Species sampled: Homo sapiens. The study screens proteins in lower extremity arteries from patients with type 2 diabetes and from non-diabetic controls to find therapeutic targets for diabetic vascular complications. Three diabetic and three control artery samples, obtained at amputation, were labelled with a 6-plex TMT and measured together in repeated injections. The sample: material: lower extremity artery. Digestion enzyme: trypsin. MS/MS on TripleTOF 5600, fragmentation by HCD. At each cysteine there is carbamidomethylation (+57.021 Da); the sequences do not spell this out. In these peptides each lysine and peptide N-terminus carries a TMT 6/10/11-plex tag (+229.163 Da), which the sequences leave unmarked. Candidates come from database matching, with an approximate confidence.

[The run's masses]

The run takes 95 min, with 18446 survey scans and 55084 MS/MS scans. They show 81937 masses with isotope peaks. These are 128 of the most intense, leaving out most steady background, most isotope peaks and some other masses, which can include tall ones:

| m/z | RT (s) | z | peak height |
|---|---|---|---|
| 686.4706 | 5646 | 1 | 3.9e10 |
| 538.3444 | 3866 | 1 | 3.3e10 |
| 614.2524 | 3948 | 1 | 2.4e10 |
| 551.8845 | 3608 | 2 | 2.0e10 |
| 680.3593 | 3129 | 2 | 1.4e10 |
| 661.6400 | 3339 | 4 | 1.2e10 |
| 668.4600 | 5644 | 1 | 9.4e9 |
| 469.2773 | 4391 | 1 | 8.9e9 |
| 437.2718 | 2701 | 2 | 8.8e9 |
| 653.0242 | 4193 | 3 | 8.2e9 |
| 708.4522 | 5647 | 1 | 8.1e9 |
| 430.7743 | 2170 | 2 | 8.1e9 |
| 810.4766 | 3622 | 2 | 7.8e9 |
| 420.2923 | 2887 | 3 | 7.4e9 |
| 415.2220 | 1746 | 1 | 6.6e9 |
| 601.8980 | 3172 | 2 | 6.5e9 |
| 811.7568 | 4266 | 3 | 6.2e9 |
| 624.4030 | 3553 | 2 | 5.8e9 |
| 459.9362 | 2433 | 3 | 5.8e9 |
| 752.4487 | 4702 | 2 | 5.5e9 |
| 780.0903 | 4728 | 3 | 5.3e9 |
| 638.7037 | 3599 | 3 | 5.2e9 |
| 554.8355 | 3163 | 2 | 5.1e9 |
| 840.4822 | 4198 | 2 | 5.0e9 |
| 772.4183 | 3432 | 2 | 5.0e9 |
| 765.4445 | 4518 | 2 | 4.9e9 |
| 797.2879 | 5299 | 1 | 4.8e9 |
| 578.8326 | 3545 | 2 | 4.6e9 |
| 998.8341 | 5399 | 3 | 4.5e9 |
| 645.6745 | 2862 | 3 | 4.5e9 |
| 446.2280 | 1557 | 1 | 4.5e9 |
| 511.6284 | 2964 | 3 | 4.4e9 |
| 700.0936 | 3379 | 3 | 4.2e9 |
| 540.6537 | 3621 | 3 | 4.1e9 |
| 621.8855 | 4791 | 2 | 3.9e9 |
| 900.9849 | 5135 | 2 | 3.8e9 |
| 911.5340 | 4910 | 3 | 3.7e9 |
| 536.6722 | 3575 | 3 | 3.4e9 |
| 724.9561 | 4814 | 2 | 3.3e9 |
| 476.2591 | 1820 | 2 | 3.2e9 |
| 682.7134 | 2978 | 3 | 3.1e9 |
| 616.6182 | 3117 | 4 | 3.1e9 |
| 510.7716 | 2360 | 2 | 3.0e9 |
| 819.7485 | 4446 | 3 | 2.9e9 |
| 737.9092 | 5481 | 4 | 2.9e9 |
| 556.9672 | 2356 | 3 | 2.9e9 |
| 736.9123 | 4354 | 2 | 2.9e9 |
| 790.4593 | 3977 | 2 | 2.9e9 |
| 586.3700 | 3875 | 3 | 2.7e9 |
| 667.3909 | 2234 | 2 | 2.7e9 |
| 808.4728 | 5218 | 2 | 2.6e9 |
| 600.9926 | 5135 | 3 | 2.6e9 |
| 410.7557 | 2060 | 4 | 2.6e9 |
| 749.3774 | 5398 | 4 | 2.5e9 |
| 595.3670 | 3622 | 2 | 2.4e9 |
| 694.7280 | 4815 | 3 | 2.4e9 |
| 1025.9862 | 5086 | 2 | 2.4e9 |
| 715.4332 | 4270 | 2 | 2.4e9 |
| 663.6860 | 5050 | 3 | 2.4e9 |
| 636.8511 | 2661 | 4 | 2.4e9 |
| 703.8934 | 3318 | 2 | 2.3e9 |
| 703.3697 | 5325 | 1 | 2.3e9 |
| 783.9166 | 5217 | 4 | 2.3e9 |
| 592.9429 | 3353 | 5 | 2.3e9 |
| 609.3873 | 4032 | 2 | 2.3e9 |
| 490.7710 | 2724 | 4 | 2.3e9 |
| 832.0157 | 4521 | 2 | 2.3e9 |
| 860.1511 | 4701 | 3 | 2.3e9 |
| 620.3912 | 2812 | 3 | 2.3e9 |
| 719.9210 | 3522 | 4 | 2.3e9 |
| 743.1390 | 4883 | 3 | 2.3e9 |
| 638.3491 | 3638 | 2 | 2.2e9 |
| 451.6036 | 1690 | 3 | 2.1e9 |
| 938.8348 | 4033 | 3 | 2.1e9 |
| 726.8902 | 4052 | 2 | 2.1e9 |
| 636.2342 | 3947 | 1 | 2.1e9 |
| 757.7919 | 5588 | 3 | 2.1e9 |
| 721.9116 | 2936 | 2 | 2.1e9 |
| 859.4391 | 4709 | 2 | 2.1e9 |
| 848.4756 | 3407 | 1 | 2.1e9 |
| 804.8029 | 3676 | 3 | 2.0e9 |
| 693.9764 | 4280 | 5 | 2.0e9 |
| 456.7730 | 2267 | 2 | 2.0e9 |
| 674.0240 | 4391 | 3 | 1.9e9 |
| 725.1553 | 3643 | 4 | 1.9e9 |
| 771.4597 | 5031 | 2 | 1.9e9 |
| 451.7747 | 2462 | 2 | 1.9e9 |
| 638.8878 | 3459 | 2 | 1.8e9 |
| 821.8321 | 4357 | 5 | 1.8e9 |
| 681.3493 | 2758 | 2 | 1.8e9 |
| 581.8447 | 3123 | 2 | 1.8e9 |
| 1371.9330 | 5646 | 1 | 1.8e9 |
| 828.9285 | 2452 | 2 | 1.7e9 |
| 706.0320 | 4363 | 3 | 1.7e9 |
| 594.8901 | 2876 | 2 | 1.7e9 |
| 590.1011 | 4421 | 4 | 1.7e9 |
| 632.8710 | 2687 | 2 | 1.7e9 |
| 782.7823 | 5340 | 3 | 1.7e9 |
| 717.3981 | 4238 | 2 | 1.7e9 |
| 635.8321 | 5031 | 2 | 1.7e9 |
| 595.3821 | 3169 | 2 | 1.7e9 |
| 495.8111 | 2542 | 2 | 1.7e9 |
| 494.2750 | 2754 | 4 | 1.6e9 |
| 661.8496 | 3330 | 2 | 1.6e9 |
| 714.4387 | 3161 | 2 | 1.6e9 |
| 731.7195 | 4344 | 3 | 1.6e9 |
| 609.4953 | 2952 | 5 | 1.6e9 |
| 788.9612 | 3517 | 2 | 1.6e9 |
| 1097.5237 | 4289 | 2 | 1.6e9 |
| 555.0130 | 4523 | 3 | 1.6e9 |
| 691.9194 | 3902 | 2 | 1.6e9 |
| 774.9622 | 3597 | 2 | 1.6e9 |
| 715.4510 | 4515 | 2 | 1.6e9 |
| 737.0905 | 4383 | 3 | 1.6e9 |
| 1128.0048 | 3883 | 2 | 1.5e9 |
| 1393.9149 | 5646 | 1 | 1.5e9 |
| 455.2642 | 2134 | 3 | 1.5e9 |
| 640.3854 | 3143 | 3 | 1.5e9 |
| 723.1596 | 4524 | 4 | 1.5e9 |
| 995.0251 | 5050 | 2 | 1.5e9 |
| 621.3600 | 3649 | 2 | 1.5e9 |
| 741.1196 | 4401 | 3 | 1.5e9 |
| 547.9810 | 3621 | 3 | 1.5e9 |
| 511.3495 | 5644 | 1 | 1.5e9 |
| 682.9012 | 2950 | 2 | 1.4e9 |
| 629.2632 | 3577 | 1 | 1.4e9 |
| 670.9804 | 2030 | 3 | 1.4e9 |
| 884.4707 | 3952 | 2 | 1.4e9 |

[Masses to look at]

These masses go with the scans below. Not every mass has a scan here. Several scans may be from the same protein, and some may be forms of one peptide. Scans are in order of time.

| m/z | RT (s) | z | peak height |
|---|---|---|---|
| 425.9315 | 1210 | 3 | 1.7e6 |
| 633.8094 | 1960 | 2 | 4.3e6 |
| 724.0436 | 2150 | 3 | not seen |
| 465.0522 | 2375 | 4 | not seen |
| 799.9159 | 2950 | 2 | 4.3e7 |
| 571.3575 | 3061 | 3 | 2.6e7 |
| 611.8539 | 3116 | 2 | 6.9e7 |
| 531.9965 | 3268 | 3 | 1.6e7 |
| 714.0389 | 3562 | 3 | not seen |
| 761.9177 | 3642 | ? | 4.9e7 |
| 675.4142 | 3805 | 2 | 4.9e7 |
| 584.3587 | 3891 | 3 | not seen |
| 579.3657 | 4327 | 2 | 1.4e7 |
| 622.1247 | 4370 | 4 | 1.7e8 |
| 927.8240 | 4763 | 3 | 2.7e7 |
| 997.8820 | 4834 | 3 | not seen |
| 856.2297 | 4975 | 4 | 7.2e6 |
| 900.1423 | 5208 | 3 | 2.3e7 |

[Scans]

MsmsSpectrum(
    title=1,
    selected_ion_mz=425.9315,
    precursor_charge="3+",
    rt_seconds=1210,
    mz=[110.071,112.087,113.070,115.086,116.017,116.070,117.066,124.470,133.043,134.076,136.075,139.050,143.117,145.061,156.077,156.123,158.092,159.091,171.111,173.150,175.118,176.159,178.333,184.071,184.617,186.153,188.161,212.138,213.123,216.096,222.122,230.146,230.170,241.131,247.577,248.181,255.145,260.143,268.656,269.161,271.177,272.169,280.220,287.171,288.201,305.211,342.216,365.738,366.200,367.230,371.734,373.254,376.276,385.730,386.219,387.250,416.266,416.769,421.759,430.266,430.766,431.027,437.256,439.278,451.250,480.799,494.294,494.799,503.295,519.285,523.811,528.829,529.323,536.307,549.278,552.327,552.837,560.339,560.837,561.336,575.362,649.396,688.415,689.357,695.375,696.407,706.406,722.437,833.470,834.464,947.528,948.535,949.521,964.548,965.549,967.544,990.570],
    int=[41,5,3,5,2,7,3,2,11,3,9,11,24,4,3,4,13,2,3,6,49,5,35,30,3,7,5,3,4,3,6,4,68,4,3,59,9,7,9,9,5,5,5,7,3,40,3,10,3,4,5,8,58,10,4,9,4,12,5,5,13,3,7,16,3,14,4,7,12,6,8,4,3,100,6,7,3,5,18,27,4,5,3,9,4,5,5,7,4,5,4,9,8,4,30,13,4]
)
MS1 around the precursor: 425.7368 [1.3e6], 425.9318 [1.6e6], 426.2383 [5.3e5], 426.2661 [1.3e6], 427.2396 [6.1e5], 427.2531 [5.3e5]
Likeliest peptide: KGESQLR
Assignment confidence: 0.90
Protein: Titin (TTN, Q8WZ42)
Annotation: 112.087 imm(R-NH3) | 158.092 y1-NH3 | 175.118 y1 | 230.170 tag ion | 271.177 y2-NH3 | 288.201 y2 | 387.250 b3 2+ | 416.266 y3 | 421.759 b4-H2O 2+ | 430.766 b4 2+ | 494.799 b5 2+ | 503.295 y4 | 689.357 y6

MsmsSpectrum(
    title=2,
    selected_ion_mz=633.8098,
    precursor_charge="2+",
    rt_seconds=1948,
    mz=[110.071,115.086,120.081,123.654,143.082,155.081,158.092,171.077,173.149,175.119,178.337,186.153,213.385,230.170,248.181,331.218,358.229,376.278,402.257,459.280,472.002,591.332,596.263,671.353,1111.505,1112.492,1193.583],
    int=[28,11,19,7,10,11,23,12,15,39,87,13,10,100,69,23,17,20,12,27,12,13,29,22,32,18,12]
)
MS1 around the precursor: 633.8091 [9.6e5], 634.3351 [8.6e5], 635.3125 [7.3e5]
Likeliest peptide: TAGPDCNFR
Assignment confidence: 0.98
Protein: Titin (TTN, Q8WZ42)
Annotation: 120.081 imm(F) | 158.092 y1-NH3 | 175.119 y1 | 230.170 tag ion | 331.218 b1 | 402.257 b2 | 459.280 b3 | 596.263 y4 | 671.353 b5

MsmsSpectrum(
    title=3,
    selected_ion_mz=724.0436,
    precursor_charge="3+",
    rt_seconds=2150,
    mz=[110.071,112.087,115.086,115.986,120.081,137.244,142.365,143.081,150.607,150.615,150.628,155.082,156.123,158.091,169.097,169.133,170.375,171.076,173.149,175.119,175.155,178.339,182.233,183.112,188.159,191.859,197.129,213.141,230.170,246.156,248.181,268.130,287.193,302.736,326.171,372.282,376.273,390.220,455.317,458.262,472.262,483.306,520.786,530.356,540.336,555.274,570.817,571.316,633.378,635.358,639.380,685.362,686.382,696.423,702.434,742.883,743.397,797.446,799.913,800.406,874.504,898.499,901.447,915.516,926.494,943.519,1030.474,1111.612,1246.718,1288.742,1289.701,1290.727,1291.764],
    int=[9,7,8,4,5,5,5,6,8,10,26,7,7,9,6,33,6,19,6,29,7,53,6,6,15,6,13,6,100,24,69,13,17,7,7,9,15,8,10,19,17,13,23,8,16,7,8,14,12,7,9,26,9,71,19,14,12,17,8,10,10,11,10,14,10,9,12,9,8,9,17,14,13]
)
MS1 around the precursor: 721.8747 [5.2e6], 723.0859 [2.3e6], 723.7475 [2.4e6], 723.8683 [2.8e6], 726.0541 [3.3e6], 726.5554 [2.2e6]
Likeliest peptide: NRVGTGEPVETDNPVEAR as its M+1 isotope
Assignment confidence: 0.99
Protein: Titin (TTN, Q8WZ42)
Annotation: 112.087 imm(R-NH3) | 158.091 y1-NH3 | 175.119 y1 | 230.170 tag ion | 246.156 y2 | 326.171 internal-EPV | 472.262 b7 2+ | 520.786 b8 2+ | 571.316 y5 | 639.380 b4-NH3 | 685.362 y6 | 742.883 b12 2+ | 797.446 b6-NH3 | 799.913 b13 2+ | 800.406 y7 | 901.447 y8 | 915.516 a7 | 926.494 b7-NH3 | 943.519 b7 | 1030.474 y9

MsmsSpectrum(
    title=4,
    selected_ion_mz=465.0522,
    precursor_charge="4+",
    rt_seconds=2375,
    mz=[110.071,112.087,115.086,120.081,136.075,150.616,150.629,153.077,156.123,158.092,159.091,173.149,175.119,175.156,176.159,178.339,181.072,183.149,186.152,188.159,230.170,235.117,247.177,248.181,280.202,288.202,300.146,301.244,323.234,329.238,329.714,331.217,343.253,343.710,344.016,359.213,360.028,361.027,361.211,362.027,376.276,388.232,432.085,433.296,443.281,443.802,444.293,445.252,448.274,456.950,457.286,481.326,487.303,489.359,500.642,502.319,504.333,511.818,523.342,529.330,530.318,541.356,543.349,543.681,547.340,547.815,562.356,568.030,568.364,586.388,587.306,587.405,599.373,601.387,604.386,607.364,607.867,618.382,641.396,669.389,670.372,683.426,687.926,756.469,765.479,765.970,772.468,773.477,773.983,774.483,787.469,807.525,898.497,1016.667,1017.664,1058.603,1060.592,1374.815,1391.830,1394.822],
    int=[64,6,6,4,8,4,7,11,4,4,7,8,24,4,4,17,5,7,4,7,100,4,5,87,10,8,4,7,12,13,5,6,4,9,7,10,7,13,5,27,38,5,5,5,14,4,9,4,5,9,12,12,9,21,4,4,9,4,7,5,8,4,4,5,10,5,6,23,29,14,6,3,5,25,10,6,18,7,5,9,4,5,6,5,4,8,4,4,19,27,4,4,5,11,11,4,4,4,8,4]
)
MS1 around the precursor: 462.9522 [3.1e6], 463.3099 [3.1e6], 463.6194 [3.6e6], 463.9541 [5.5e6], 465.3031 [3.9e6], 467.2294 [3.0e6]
Likeliest peptide: VNSRPIKDLK
Assignment confidence: 0.99
Protein: Titin (TTN, Q8WZ42)
Annotation: 112.087 imm(R-NH3) | 230.170 tag ion | 301.244 a1 | 329.238 b1 | 343.710 b4 2+ | 376.276 y1 | 443.281 b2 | 456.950 b8 3+ | 457.286 b8 3+ iso1 | 481.326 y4 2+ | 489.359 y2 | 502.319 a3 | 530.318 b3 | 586.388 y6 2+ | 604.386 y3 | 669.389 b4-NH3 | 756.469 y9-NH3 2+

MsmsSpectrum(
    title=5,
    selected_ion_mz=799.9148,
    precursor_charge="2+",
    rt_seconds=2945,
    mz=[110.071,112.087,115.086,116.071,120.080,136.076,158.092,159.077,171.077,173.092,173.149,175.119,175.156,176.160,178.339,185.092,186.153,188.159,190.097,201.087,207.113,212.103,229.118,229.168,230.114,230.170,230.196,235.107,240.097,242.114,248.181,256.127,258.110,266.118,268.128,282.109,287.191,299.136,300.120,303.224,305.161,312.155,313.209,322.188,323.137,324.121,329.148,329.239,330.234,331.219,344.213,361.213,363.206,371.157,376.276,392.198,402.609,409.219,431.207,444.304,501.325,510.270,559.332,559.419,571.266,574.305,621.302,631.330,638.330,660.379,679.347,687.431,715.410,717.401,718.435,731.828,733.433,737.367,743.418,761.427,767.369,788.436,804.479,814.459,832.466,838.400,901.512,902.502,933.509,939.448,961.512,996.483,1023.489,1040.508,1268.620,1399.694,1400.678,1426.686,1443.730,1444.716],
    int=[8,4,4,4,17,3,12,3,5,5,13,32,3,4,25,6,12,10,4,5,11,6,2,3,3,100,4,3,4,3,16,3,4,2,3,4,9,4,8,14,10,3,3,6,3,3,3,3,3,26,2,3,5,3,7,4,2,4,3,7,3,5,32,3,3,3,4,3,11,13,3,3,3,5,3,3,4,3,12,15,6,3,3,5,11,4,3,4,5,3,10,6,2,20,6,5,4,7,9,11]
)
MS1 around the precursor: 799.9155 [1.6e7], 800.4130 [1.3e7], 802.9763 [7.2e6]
Likeliest peptide: TIDTTAEQTSFR
Assignment confidence: 0.99
Protein: Titin (TTN, Q8WZ42)
Annotation: 112.087 imm(R-NH3) | 120.080 imm(F) | 158.092 y1-NH3 | 175.119 y1 | 230.170 tag ion | 303.224 a1 | 305.161 y2-NH3 | 322.188 y2 | 329.148 internal-AEQ | 331.219 b1 | 392.198 y3-NH3 | 409.219 y3 | 444.304 b2 | 510.270 y4 | 559.332 b3 | 621.302 y5-NH3 | 638.330 y5 | 660.379 b4 | 733.433 a5 | 743.418 b5-H2O | 761.427 b5 | 767.369 y6 | 814.459 b6-H2O | 832.466 b6 | 838.400 y7 | 933.509 a7 | 939.448 y8 | 961.512 b7 | 1023.489 y9-NH3 | 1040.508 y9 | 1268.620 y11

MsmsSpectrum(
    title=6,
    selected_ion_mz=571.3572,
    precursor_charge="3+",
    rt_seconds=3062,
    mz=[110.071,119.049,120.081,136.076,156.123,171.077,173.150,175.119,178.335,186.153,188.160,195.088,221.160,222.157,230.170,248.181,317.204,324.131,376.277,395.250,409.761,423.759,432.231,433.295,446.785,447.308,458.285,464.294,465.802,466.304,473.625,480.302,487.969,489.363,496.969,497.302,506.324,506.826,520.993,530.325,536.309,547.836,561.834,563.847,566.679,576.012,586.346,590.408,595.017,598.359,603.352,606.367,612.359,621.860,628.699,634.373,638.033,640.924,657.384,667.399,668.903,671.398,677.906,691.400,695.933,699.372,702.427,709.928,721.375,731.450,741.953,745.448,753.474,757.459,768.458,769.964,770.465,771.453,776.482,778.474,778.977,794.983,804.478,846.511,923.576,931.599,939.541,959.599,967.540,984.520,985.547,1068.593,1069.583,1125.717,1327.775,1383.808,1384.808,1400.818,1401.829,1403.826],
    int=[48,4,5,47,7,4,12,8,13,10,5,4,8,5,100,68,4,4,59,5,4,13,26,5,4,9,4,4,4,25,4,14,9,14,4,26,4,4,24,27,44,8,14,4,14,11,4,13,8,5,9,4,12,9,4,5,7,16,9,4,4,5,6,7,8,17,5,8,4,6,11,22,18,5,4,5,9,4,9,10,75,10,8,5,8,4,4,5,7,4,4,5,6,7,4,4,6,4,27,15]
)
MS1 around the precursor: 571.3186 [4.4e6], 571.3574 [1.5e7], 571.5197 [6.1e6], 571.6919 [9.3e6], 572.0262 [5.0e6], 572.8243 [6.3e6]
Likeliest peptide: SDKGIYTLK
Assignment confidence: 0.99
Protein: Titin (TTN, Q8WZ42)
Annotation: 136.076 imm(Y) | 230.170 tag ion | 317.204 b1 | 376.277 y1 | 395.250 b3 2+ | 423.759 b4 2+ | 432.231 b2 | 480.302 b5 2+ | 489.363 y2 | 561.834 b6 2+ | 590.408 y3 | 603.352 b7-H2O 2+ | 612.359 b7 2+ | 640.924 y7 2+ | 668.903 b8 2+ | 753.474 y4 | 846.511 b4 | 923.576 y6 | 931.599 a5 | 959.599 b5

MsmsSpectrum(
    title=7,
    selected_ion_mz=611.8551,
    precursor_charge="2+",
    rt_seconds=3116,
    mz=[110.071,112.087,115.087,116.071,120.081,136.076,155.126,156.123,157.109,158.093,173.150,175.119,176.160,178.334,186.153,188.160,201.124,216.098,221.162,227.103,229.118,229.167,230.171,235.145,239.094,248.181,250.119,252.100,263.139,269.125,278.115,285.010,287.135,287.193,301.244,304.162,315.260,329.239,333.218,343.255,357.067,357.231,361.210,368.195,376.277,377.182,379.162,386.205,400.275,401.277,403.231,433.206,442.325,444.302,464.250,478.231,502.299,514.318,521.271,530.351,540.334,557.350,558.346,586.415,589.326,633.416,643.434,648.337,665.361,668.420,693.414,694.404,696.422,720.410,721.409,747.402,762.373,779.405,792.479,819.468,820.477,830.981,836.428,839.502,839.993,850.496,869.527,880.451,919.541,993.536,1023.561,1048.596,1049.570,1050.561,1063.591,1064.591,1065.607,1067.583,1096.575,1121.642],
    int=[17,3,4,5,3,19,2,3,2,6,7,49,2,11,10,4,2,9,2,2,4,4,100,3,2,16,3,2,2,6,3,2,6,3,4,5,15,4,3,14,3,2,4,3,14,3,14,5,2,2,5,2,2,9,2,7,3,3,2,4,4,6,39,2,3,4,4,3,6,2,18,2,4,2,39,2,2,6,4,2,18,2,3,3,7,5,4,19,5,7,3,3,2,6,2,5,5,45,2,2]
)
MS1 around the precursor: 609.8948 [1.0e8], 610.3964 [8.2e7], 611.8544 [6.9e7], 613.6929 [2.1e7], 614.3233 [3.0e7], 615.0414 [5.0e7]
Likeliest peptide: ITNYVVER
Assignment confidence: 0.99
Protein: Titin (TTN, Q8WZ42)
Annotation: 112.087 imm(R-NH3) | 136.076 imm(Y) | 157.109 y1-H2O | 158.093 y1-NH3 | 175.119 y1 | 230.171 tag ion | 287.135 y2-NH3 | 304.162 y2 | 315.260 a1 | 343.255 b1 | 377.182 internal-NYV | 379.162 internal-TNY | 386.205 y3-NH3 | 403.231 y3 | 444.302 b2 | 478.231 internal-TNYV | 502.299 y4 | 530.351 a3 | 540.334 b3-H2O | 558.346 b3 | 648.337 y5-NH3 | 665.361 y5 | 693.414 a4 | 721.409 b4 | 762.373 y6-NH3 | 779.405 y6 | 792.479 a5 | 820.477 b5 | 880.451 y7 | 919.541 b6 | 1048.596 b7
Likely co-fragmented peptide: VLDRPGPPEGPLK/3 at m/z 611.70, with 376.277 y1 | 442.325 b2 | 557.350 b3 | 586.415 y3 | 643.434 y4 | 869.527 y6

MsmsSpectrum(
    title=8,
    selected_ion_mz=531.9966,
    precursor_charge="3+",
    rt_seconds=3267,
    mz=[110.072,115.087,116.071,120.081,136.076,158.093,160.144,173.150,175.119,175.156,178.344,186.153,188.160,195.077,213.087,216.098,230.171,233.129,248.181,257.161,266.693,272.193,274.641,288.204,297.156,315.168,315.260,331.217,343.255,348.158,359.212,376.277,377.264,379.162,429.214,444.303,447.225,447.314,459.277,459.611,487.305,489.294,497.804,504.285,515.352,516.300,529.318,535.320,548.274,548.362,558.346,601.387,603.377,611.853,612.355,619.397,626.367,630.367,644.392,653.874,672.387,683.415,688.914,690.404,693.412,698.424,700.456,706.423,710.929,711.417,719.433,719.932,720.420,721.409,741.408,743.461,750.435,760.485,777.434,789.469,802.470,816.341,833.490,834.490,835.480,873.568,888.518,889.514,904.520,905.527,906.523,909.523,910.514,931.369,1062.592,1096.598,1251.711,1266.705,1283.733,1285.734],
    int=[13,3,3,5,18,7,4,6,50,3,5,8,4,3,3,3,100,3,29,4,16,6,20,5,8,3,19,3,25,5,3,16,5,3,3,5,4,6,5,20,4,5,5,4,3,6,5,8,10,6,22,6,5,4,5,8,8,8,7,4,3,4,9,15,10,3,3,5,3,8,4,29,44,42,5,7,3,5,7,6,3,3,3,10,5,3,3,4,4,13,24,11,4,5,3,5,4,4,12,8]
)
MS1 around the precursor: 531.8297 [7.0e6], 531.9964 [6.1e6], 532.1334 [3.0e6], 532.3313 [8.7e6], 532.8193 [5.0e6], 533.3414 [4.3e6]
Likeliest peptide: ITNYIVEKR
Assignment confidence: 0.99
Protein: Titin (TTN, Q8WZ42)
Annotation: 136.076 imm(Y) | 158.093 y1-NH3 | 175.119 y1 | 230.171 tag ion | 266.693 y2 2+ | 315.260 a1 | 331.217 y3 2+ | 343.255 b1 | 379.162 internal-TNY | 444.303 b2 | 515.352 y2-NH3 | 558.346 b3 | 626.367 y8 2+ | 644.392 y3-NH3 | 693.412 a4 | 721.409 b4 | 743.461 y4-NH3 | 760.485 y4 | 834.490 b5 | 873.568 y5 | 1062.592 b7 | 1251.711 y8
Likely co-fragmented peptide: EAVTFLR/2 at m/z 532.82, with 288.204 y2 | 529.318 b3 | 630.367 b4 | 706.423 y6 | 777.434 b5

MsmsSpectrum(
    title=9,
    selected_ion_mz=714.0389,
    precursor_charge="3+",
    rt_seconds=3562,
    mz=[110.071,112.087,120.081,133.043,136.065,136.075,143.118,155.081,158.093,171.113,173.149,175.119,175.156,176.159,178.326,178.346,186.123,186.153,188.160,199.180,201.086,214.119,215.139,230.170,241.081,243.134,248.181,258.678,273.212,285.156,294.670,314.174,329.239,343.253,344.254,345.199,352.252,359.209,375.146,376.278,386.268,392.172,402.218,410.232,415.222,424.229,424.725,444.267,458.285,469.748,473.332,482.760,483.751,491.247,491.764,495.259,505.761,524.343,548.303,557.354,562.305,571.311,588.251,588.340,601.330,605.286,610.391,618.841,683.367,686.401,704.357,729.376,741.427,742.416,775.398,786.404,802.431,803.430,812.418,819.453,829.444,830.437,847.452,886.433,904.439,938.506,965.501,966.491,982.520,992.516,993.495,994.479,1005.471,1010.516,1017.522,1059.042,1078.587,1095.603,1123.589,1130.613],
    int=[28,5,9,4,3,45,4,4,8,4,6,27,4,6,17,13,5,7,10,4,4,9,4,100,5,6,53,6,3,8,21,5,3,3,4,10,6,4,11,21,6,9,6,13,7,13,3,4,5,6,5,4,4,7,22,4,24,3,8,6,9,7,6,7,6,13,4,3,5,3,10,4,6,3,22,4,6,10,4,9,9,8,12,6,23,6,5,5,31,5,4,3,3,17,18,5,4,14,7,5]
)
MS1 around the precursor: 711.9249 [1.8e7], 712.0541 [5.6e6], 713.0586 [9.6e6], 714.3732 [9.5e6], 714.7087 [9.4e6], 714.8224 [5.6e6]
Likeliest peptide: RSDTGTYIIEAVNVCGR
Assignment confidence: 0.99
Protein: Titin (TTN, Q8WZ42)
Annotation: 112.087 imm(R-NH3) | 133.043 imm(C(cam)) | 136.075 imm(Y) | 158.093 y1-NH3 | 175.119 y1 | 230.170 tag ion | 285.156 internal-AVN | 294.670 b3 2+ | 314.174 internal-IEA | 345.199 b4 2+ | 375.146 y3-NH3 | 386.268 b1 | 392.172 y3 | 415.222 b6-H2O 2+ | 424.229 b6 2+ | 491.247 y4 | 505.761 b7 2+ | 562.305 b8 2+ | 571.311 b3-NH3 | 588.251 y5-NH3 | 588.340 b3 | 605.286 y5 | 618.841 b9 2+ | 683.367 b10 2+ | 704.357 y6 | 729.376 b5-NH3 | 775.398 y7 | 819.453 a6 | 829.444 b6-H2O | 830.437 b6-NH3 | 847.452 b6 | 886.433 y8-H2O | 904.439 y8 | 982.520 a7 | 992.516 b7-H2O | 993.495 b7-NH3 | 1010.516 b7 | 1017.522 y9 | 1095.603 a8 | 1123.589 b8 | 1130.613 y10

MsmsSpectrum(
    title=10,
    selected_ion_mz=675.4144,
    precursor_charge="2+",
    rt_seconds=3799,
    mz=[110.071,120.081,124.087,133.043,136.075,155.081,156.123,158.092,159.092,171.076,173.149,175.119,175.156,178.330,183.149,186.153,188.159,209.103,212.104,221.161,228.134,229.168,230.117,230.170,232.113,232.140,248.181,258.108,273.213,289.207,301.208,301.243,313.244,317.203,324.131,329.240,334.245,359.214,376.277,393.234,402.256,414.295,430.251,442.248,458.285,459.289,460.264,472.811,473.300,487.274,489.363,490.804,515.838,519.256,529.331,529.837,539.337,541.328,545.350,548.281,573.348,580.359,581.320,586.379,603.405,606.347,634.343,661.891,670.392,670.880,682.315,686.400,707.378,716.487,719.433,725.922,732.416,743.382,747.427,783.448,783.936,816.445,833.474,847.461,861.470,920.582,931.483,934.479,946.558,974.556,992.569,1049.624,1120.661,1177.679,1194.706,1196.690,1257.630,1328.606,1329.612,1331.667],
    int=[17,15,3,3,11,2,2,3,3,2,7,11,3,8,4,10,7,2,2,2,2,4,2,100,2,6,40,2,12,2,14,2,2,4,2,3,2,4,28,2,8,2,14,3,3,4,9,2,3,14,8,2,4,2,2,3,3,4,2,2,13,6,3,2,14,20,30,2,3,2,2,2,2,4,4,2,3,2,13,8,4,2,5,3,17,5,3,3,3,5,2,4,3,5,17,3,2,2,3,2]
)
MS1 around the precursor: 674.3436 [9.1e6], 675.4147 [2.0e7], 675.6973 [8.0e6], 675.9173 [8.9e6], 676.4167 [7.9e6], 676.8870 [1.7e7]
Likeliest peptide: AEGFINLK
Assignment confidence: 0.99
Protein: Titin (TTN, Q8WZ42)
Annotation: 120.081 imm(F) | 230.170 tag ion | 273.213 a1 | 301.208 b1 | 376.277 y1 | 402.256 a2 | 430.251 b2 | 487.274 b3 | 489.363 y2 | 586.379 y3-NH3 | 603.405 y3 | 606.347 a4 | 634.343 b4 | 716.487 y4 | 719.433 a5 | 747.427 b5 | 833.474 a6 | 861.470 b6 | 920.582 y6 | 946.558 a7 | 974.556 b7 | 1049.624 y7

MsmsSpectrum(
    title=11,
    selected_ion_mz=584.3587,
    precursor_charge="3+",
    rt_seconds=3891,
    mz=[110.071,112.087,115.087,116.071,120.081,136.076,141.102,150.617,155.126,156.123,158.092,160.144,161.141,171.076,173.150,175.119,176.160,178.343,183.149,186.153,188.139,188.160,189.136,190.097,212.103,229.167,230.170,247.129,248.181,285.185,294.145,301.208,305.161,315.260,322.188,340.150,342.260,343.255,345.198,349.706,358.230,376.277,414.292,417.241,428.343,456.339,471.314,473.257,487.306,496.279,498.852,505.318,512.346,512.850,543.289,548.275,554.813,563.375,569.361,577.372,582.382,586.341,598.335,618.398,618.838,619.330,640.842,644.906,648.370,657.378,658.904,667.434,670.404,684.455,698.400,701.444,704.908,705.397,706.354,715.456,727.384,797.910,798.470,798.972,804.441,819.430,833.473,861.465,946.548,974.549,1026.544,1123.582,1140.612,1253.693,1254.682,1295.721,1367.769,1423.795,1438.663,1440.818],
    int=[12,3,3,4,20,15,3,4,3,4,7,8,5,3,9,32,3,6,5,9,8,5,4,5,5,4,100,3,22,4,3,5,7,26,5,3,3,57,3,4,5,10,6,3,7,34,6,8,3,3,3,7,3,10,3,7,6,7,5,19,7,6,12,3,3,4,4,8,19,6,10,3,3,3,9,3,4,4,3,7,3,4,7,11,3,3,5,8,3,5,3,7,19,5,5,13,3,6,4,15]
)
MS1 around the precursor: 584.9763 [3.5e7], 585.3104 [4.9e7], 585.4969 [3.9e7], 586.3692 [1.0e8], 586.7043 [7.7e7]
Likeliest peptide: LIPNKEYIFR
Assignment confidence: 0.99
Protein: Titin (TTN, Q8WZ42)
Annotation: 112.087 imm(R-NH3) | 120.081 imm(F) | 136.076 imm(Y) | 158.092 y1-NH3 | 175.119 y1 | 230.170 tag ion | 305.161 y2-NH3 | 315.260 a1 | 322.188 y2 | 343.255 b1 | 428.343 a2 | 456.339 b2 | 512.850 b5 2+ | 569.361 internal-PNK | 577.372 b6 2+ | 598.335 y4 | 648.370 y8 2+ | 658.904 b7 2+ | 667.434 b4 | 698.400 internal-PNKE | 704.908 y9 2+ | 727.384 y5 | 861.465 internal-PNKEY | 974.549 internal-PNKEYI

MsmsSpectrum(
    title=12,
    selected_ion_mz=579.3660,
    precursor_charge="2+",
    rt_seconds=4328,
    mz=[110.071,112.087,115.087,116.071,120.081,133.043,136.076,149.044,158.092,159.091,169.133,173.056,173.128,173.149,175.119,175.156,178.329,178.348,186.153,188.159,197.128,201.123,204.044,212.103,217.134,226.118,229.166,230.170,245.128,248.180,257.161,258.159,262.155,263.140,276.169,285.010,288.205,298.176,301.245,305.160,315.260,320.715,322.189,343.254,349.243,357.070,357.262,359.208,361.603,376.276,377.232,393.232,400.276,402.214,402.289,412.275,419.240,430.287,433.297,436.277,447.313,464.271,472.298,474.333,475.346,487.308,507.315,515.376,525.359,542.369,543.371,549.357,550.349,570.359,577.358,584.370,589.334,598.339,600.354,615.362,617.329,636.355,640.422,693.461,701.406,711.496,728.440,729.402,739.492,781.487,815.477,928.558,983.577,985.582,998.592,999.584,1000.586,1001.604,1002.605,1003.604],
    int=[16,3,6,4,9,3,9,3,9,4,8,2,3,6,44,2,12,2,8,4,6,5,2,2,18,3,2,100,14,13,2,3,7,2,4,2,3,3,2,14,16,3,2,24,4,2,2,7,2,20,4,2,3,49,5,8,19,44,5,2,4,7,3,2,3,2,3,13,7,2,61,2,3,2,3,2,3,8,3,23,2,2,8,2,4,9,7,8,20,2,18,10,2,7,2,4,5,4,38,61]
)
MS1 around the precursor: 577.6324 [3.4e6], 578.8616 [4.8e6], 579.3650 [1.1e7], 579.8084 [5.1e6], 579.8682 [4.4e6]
Likeliest peptide: LSIPVPFR
Assignment confidence: 0.99
Protein: Titin (TTN, Q8WZ42)
Annotation: 112.087 imm(R-NH3) | 120.081 imm(F) | 158.092 y1-NH3 | 169.133 internal-PV-CO | 173.128 internal-SI-CO | 175.119 y1 | 197.128 internal-PV | 201.123 internal-SI | 217.134 internal-PF-CO | 230.170 tag ion | 245.128 internal-PF | 298.176 internal-SIP | 305.160 y2-NH3 | 315.260 a1 | 322.189 y2 | 343.254 b1 | 402.214 y3-NH3 | 402.289 a2 | 412.275 b2-H2O | 419.240 y3 | 430.287 b2 | 515.376 a3 | 525.359 b3-H2O | 543.371 b3 | 570.359 precursor-H2O 2+ | 598.339 y5-NH3 | 615.362 y5 | 640.422 b4 | 711.496 a5 | 728.440 y6 | 739.492 b5 | 815.477 y7

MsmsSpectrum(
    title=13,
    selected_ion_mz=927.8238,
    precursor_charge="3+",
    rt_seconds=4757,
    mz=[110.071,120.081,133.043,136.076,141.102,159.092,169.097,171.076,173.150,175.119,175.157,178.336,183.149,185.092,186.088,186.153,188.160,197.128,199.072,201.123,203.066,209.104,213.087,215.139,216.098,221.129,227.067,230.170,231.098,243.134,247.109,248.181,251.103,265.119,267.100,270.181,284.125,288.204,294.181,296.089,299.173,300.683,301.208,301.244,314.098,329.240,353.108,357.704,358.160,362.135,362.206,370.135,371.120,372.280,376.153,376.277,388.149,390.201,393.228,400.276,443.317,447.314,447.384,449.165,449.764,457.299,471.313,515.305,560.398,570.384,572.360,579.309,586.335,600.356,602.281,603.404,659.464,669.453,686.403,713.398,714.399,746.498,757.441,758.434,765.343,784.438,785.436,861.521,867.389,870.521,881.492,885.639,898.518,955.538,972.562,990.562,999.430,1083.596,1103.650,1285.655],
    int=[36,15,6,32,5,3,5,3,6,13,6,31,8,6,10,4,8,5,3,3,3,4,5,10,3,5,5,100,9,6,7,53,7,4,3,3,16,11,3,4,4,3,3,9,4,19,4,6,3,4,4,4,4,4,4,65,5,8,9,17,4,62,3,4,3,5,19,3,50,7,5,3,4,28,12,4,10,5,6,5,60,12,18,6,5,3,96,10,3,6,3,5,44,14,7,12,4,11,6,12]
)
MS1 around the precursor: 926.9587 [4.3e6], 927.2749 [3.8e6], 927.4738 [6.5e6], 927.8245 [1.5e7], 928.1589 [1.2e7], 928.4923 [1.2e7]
Likeliest peptide: VAAENAIGQSDYTEIEDSVLAK
Assignment confidence: 0.99
Protein: Titin (TTN, Q8WZ42)
Annotation: 136.076 imm(Y) | 186.088 internal-NA | 203.066 internal-SD | 213.087 internal-TE-H2O | 215.139 internal-EI-CO | 216.098 internal-QS | 230.170 tag ion | 231.098 internal-TE | 243.134 internal-EI | 247.109 internal-YT-H2O | 265.119 internal-YT | 299.173 internal-NAI | 301.244 a1 | 329.240 b1 | 358.160 internal-IED | 372.280 a2 | 376.277 y1 | 388.149 internal-GQSD | 400.276 b2 | 443.317 a3 | 447.314 y2 | 471.313 b3 | 560.398 y3 | 572.360 a4 | 600.356 b4 | 659.464 y4 | 686.403 a5 | 714.399 b5 | 746.498 y5 | 757.441 a6 | 785.436 b6 | 861.521 y6 | 870.521 a7 | 881.492 b7-NH3 | 898.518 b7 | 955.538 b8 | 972.562 y7-H2O | 990.562 y7 | 1083.596 b9 | 1103.650 y8 | 1285.655 b11

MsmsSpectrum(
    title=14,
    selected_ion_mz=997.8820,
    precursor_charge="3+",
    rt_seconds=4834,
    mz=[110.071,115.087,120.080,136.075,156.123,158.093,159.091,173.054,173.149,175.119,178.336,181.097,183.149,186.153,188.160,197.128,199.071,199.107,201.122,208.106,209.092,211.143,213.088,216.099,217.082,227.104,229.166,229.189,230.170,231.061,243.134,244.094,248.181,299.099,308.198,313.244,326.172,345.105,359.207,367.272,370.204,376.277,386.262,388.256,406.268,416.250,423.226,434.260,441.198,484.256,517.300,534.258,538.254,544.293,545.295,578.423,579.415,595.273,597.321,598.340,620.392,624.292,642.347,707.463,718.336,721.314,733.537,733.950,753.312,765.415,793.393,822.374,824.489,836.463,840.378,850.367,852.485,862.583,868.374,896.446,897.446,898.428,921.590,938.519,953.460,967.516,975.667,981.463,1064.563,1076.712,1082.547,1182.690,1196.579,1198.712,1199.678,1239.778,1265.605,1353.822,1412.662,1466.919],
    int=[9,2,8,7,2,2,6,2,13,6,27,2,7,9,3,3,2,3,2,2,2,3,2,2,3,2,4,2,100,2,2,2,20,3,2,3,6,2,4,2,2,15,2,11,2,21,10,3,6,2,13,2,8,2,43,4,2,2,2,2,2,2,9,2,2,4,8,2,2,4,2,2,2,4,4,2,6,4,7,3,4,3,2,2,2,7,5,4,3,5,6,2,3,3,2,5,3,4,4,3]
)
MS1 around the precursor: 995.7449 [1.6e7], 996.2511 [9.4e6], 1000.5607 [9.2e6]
Likeliest peptide: WEPPLDDGGSEIINYTLEKK
Assignment confidence: 0.99
Protein: Titin (TTN, Q8WZ42)
Annotation: 136.075 imm(Y) | 159.091 imm(W) | 230.170 tag ion | 308.198 internal-PPL | 326.172 internal-PLD | 345.105 internal-DDGG | 367.272 y2 2+ | 376.277 y1 | 388.256 a1 | 416.250 b1 | 423.226 internal-PPLD | 441.198 internal-PLDD | 517.300 a2 | 538.254 internal-PPLDD | 545.295 b2 | 595.273 internal-PPLDDG | 620.392 y6 2+ | 642.347 b3 | 733.537 y2 | 733.950 y8 2+ | 824.489 a5 | 852.485 b5 | 862.583 y3 | 967.516 b6 | 975.667 y4 | 1076.712 y5 | 1082.547 b7 | 1196.579 b9 | 1239.778 y6 | 1265.605 b10-H2O | 1353.822 y7 | 1412.662 b11

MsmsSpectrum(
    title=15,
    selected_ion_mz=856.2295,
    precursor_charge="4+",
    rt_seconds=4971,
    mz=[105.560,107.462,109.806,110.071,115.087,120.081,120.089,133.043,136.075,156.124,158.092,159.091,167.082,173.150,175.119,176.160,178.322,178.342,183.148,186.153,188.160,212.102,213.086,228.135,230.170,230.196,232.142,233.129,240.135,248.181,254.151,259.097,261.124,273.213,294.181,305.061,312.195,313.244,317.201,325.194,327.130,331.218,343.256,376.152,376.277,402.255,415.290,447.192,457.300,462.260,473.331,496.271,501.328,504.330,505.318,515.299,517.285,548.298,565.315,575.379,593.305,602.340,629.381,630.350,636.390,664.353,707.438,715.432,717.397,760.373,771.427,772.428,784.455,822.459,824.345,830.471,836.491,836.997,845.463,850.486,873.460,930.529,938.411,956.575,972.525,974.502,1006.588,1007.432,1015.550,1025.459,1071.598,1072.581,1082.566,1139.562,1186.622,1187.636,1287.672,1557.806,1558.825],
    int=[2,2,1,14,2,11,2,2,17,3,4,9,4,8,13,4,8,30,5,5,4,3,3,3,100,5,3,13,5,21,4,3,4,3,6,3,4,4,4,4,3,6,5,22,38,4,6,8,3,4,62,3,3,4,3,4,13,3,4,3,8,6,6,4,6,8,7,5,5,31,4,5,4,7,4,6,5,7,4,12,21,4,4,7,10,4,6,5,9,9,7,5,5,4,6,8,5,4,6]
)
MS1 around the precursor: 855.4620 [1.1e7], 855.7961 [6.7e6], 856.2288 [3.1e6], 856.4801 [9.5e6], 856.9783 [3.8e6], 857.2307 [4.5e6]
Likeliest peptide: TADQDLVVDVGKPLTMVVPYDAYPK
Assignment confidence: 0.99
Protein: Titin (TTN, Q8WZ42)
Annotation: 136.075 imm(Y) | 230.170 tag ion | 294.181 internal-PLT-H2O | 312.195 internal-PLT | 331.218 b1 | 376.152 internal-PYD | 376.277 y1 | 402.255 b2 | 447.192 internal-PYDA | 473.331 y2 | 517.285 b3 | 629.381 internal-DVGK | 636.390 y3 | 707.438 y4 | 760.373 b5 | 784.455 y17 3+ | 822.459 y5 | 845.463 a6 | 850.486 b12 2+ | 873.460 b6 | 972.525 b7 | 1071.598 b8 | 1082.566 y7 | 1186.622 b9

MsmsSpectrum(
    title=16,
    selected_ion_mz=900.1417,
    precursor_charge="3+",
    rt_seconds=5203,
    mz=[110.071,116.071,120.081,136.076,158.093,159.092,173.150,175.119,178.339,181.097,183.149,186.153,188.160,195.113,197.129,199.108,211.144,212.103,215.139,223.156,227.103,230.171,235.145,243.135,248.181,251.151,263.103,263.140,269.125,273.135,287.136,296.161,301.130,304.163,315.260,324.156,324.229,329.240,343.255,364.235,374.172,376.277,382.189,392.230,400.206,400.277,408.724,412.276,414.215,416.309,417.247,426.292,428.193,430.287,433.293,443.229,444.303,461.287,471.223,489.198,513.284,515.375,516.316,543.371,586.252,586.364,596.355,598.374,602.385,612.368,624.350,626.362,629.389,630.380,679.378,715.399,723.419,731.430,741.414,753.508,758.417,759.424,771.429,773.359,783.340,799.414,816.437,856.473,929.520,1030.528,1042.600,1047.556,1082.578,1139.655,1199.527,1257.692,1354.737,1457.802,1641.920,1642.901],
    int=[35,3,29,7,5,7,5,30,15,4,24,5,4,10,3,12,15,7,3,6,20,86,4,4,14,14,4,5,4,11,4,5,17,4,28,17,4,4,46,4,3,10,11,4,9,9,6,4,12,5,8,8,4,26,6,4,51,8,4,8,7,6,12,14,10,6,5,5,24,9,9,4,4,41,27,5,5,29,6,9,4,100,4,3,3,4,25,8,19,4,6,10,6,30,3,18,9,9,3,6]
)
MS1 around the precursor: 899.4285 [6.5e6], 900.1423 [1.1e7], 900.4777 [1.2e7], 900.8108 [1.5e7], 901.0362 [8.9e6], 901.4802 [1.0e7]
Likeliest peptide: LTWEPPEFDGGTPILHYVLER
Assignment confidence: 0.99
Protein: Titin (TTN, Q8WZ42)
Annotation: 110.071 imm(H) | 120.081 imm(F) | 136.076 imm(Y) | 158.093 y1-NH3 | 159.092 imm(W) | 175.119 y1 | 181.097 internal-TP-H2O | 183.149 internal-PI-CO | 195.113 internal-PP | 199.108 internal-TP | 211.144 internal-PI | 215.139 internal-LE-CO | 223.156 internal-LH-CO | 227.103 internal-EP | 230.171 tag ion | 235.145 internal-YV-CO | 243.135 internal-LE | 251.151 internal-LH | 263.103 internal-FD | 263.140 internal-YV | 273.135 internal-HY-CO | 287.136 y2-NH3 | 301.130 internal-HY | 304.163 y2 | 315.260 a1 | 324.156 internal-EPP | 324.229 internal-PIL | 343.255 b1 | 364.235 internal-ILH | 374.172 internal-PEF | 400.206 y6-NH3 2+ | 408.724 y6 2+ | 414.215 internal-LHY | 416.309 a2 | 417.247 y3 | 426.292 b2-H2O | 444.303 b2 | 461.287 internal-PILH | 471.223 internal-PPEF | 489.198 internal-PEFD | 513.284 y8-NH3 2+ | 516.316 y4 | 586.252 internal-PPEFD | 602.385 a3 | 612.368 b3-H2O | 624.350 internal-PILHY | 630.380 b3 | 679.378 y5 | 723.419 internal-PILHYV | 731.430 a4 | 741.414 b4-H2O | 759.424 b4 | 799.414 y6-NH3 | 816.437 y6 | 856.473 b5 | 929.520 y7 | 1042.600 y8 | 1082.578 b7 | 1139.655 y9 | 1354.737 y12

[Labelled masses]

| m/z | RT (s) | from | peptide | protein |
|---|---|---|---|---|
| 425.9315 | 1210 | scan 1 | KGESQLR | TTN |
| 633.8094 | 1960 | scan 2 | TAGPDCNFR | TTN |
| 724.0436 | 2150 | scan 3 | NRVGTGEPVETDNPVEAR as its M+1 isotope | TTN |
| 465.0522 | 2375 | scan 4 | VNSRPIKDLK | TTN |
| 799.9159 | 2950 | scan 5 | TIDTTAEQTSFR | TTN |
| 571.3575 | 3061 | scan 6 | SDKGIYTLK | TTN |
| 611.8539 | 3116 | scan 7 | ITNYVVER | TTN |
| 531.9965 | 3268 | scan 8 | ITNYIVEKR | TTN |
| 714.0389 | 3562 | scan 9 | RSDTGTYIIEAVNVCGR | TTN |
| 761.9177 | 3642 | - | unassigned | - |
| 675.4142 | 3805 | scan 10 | AEGFINLK | TTN |
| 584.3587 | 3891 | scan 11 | LIPNKEYIFR | TTN |
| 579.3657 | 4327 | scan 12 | LSIPVPFR | TTN |
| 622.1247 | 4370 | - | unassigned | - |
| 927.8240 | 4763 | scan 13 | VAAENAIGQSDYTEIEDSVLAK | TTN |
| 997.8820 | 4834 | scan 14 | WEPPLDDGGSEIINYTLEKK | TTN |
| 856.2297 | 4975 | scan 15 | TADQDLVVDVGKPLTMVVPYDAYPK | TTN |
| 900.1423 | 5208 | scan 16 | LTWEPPEFDGGTPILHYVLER | TTN |

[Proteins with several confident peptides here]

- Scans 1, 2, 3, 4, 5, 6, 7, 8, 9, 10, 11, 12, 13, 14, 15 and 16: 16 peptides of Titin (TTN, Q8WZ42). These scans cover residues 13931-13955, 13971-13982, 14005-14012, 14095-14112, 14387-14395, 14682-14698, 14742-14749, 14774-14783, 15042-15050, 15084-15105, 15163-15171, 15261-15270, 15331-15338, 15425-15445, 15688-15694 and 15749-15768 of its 34350 residues.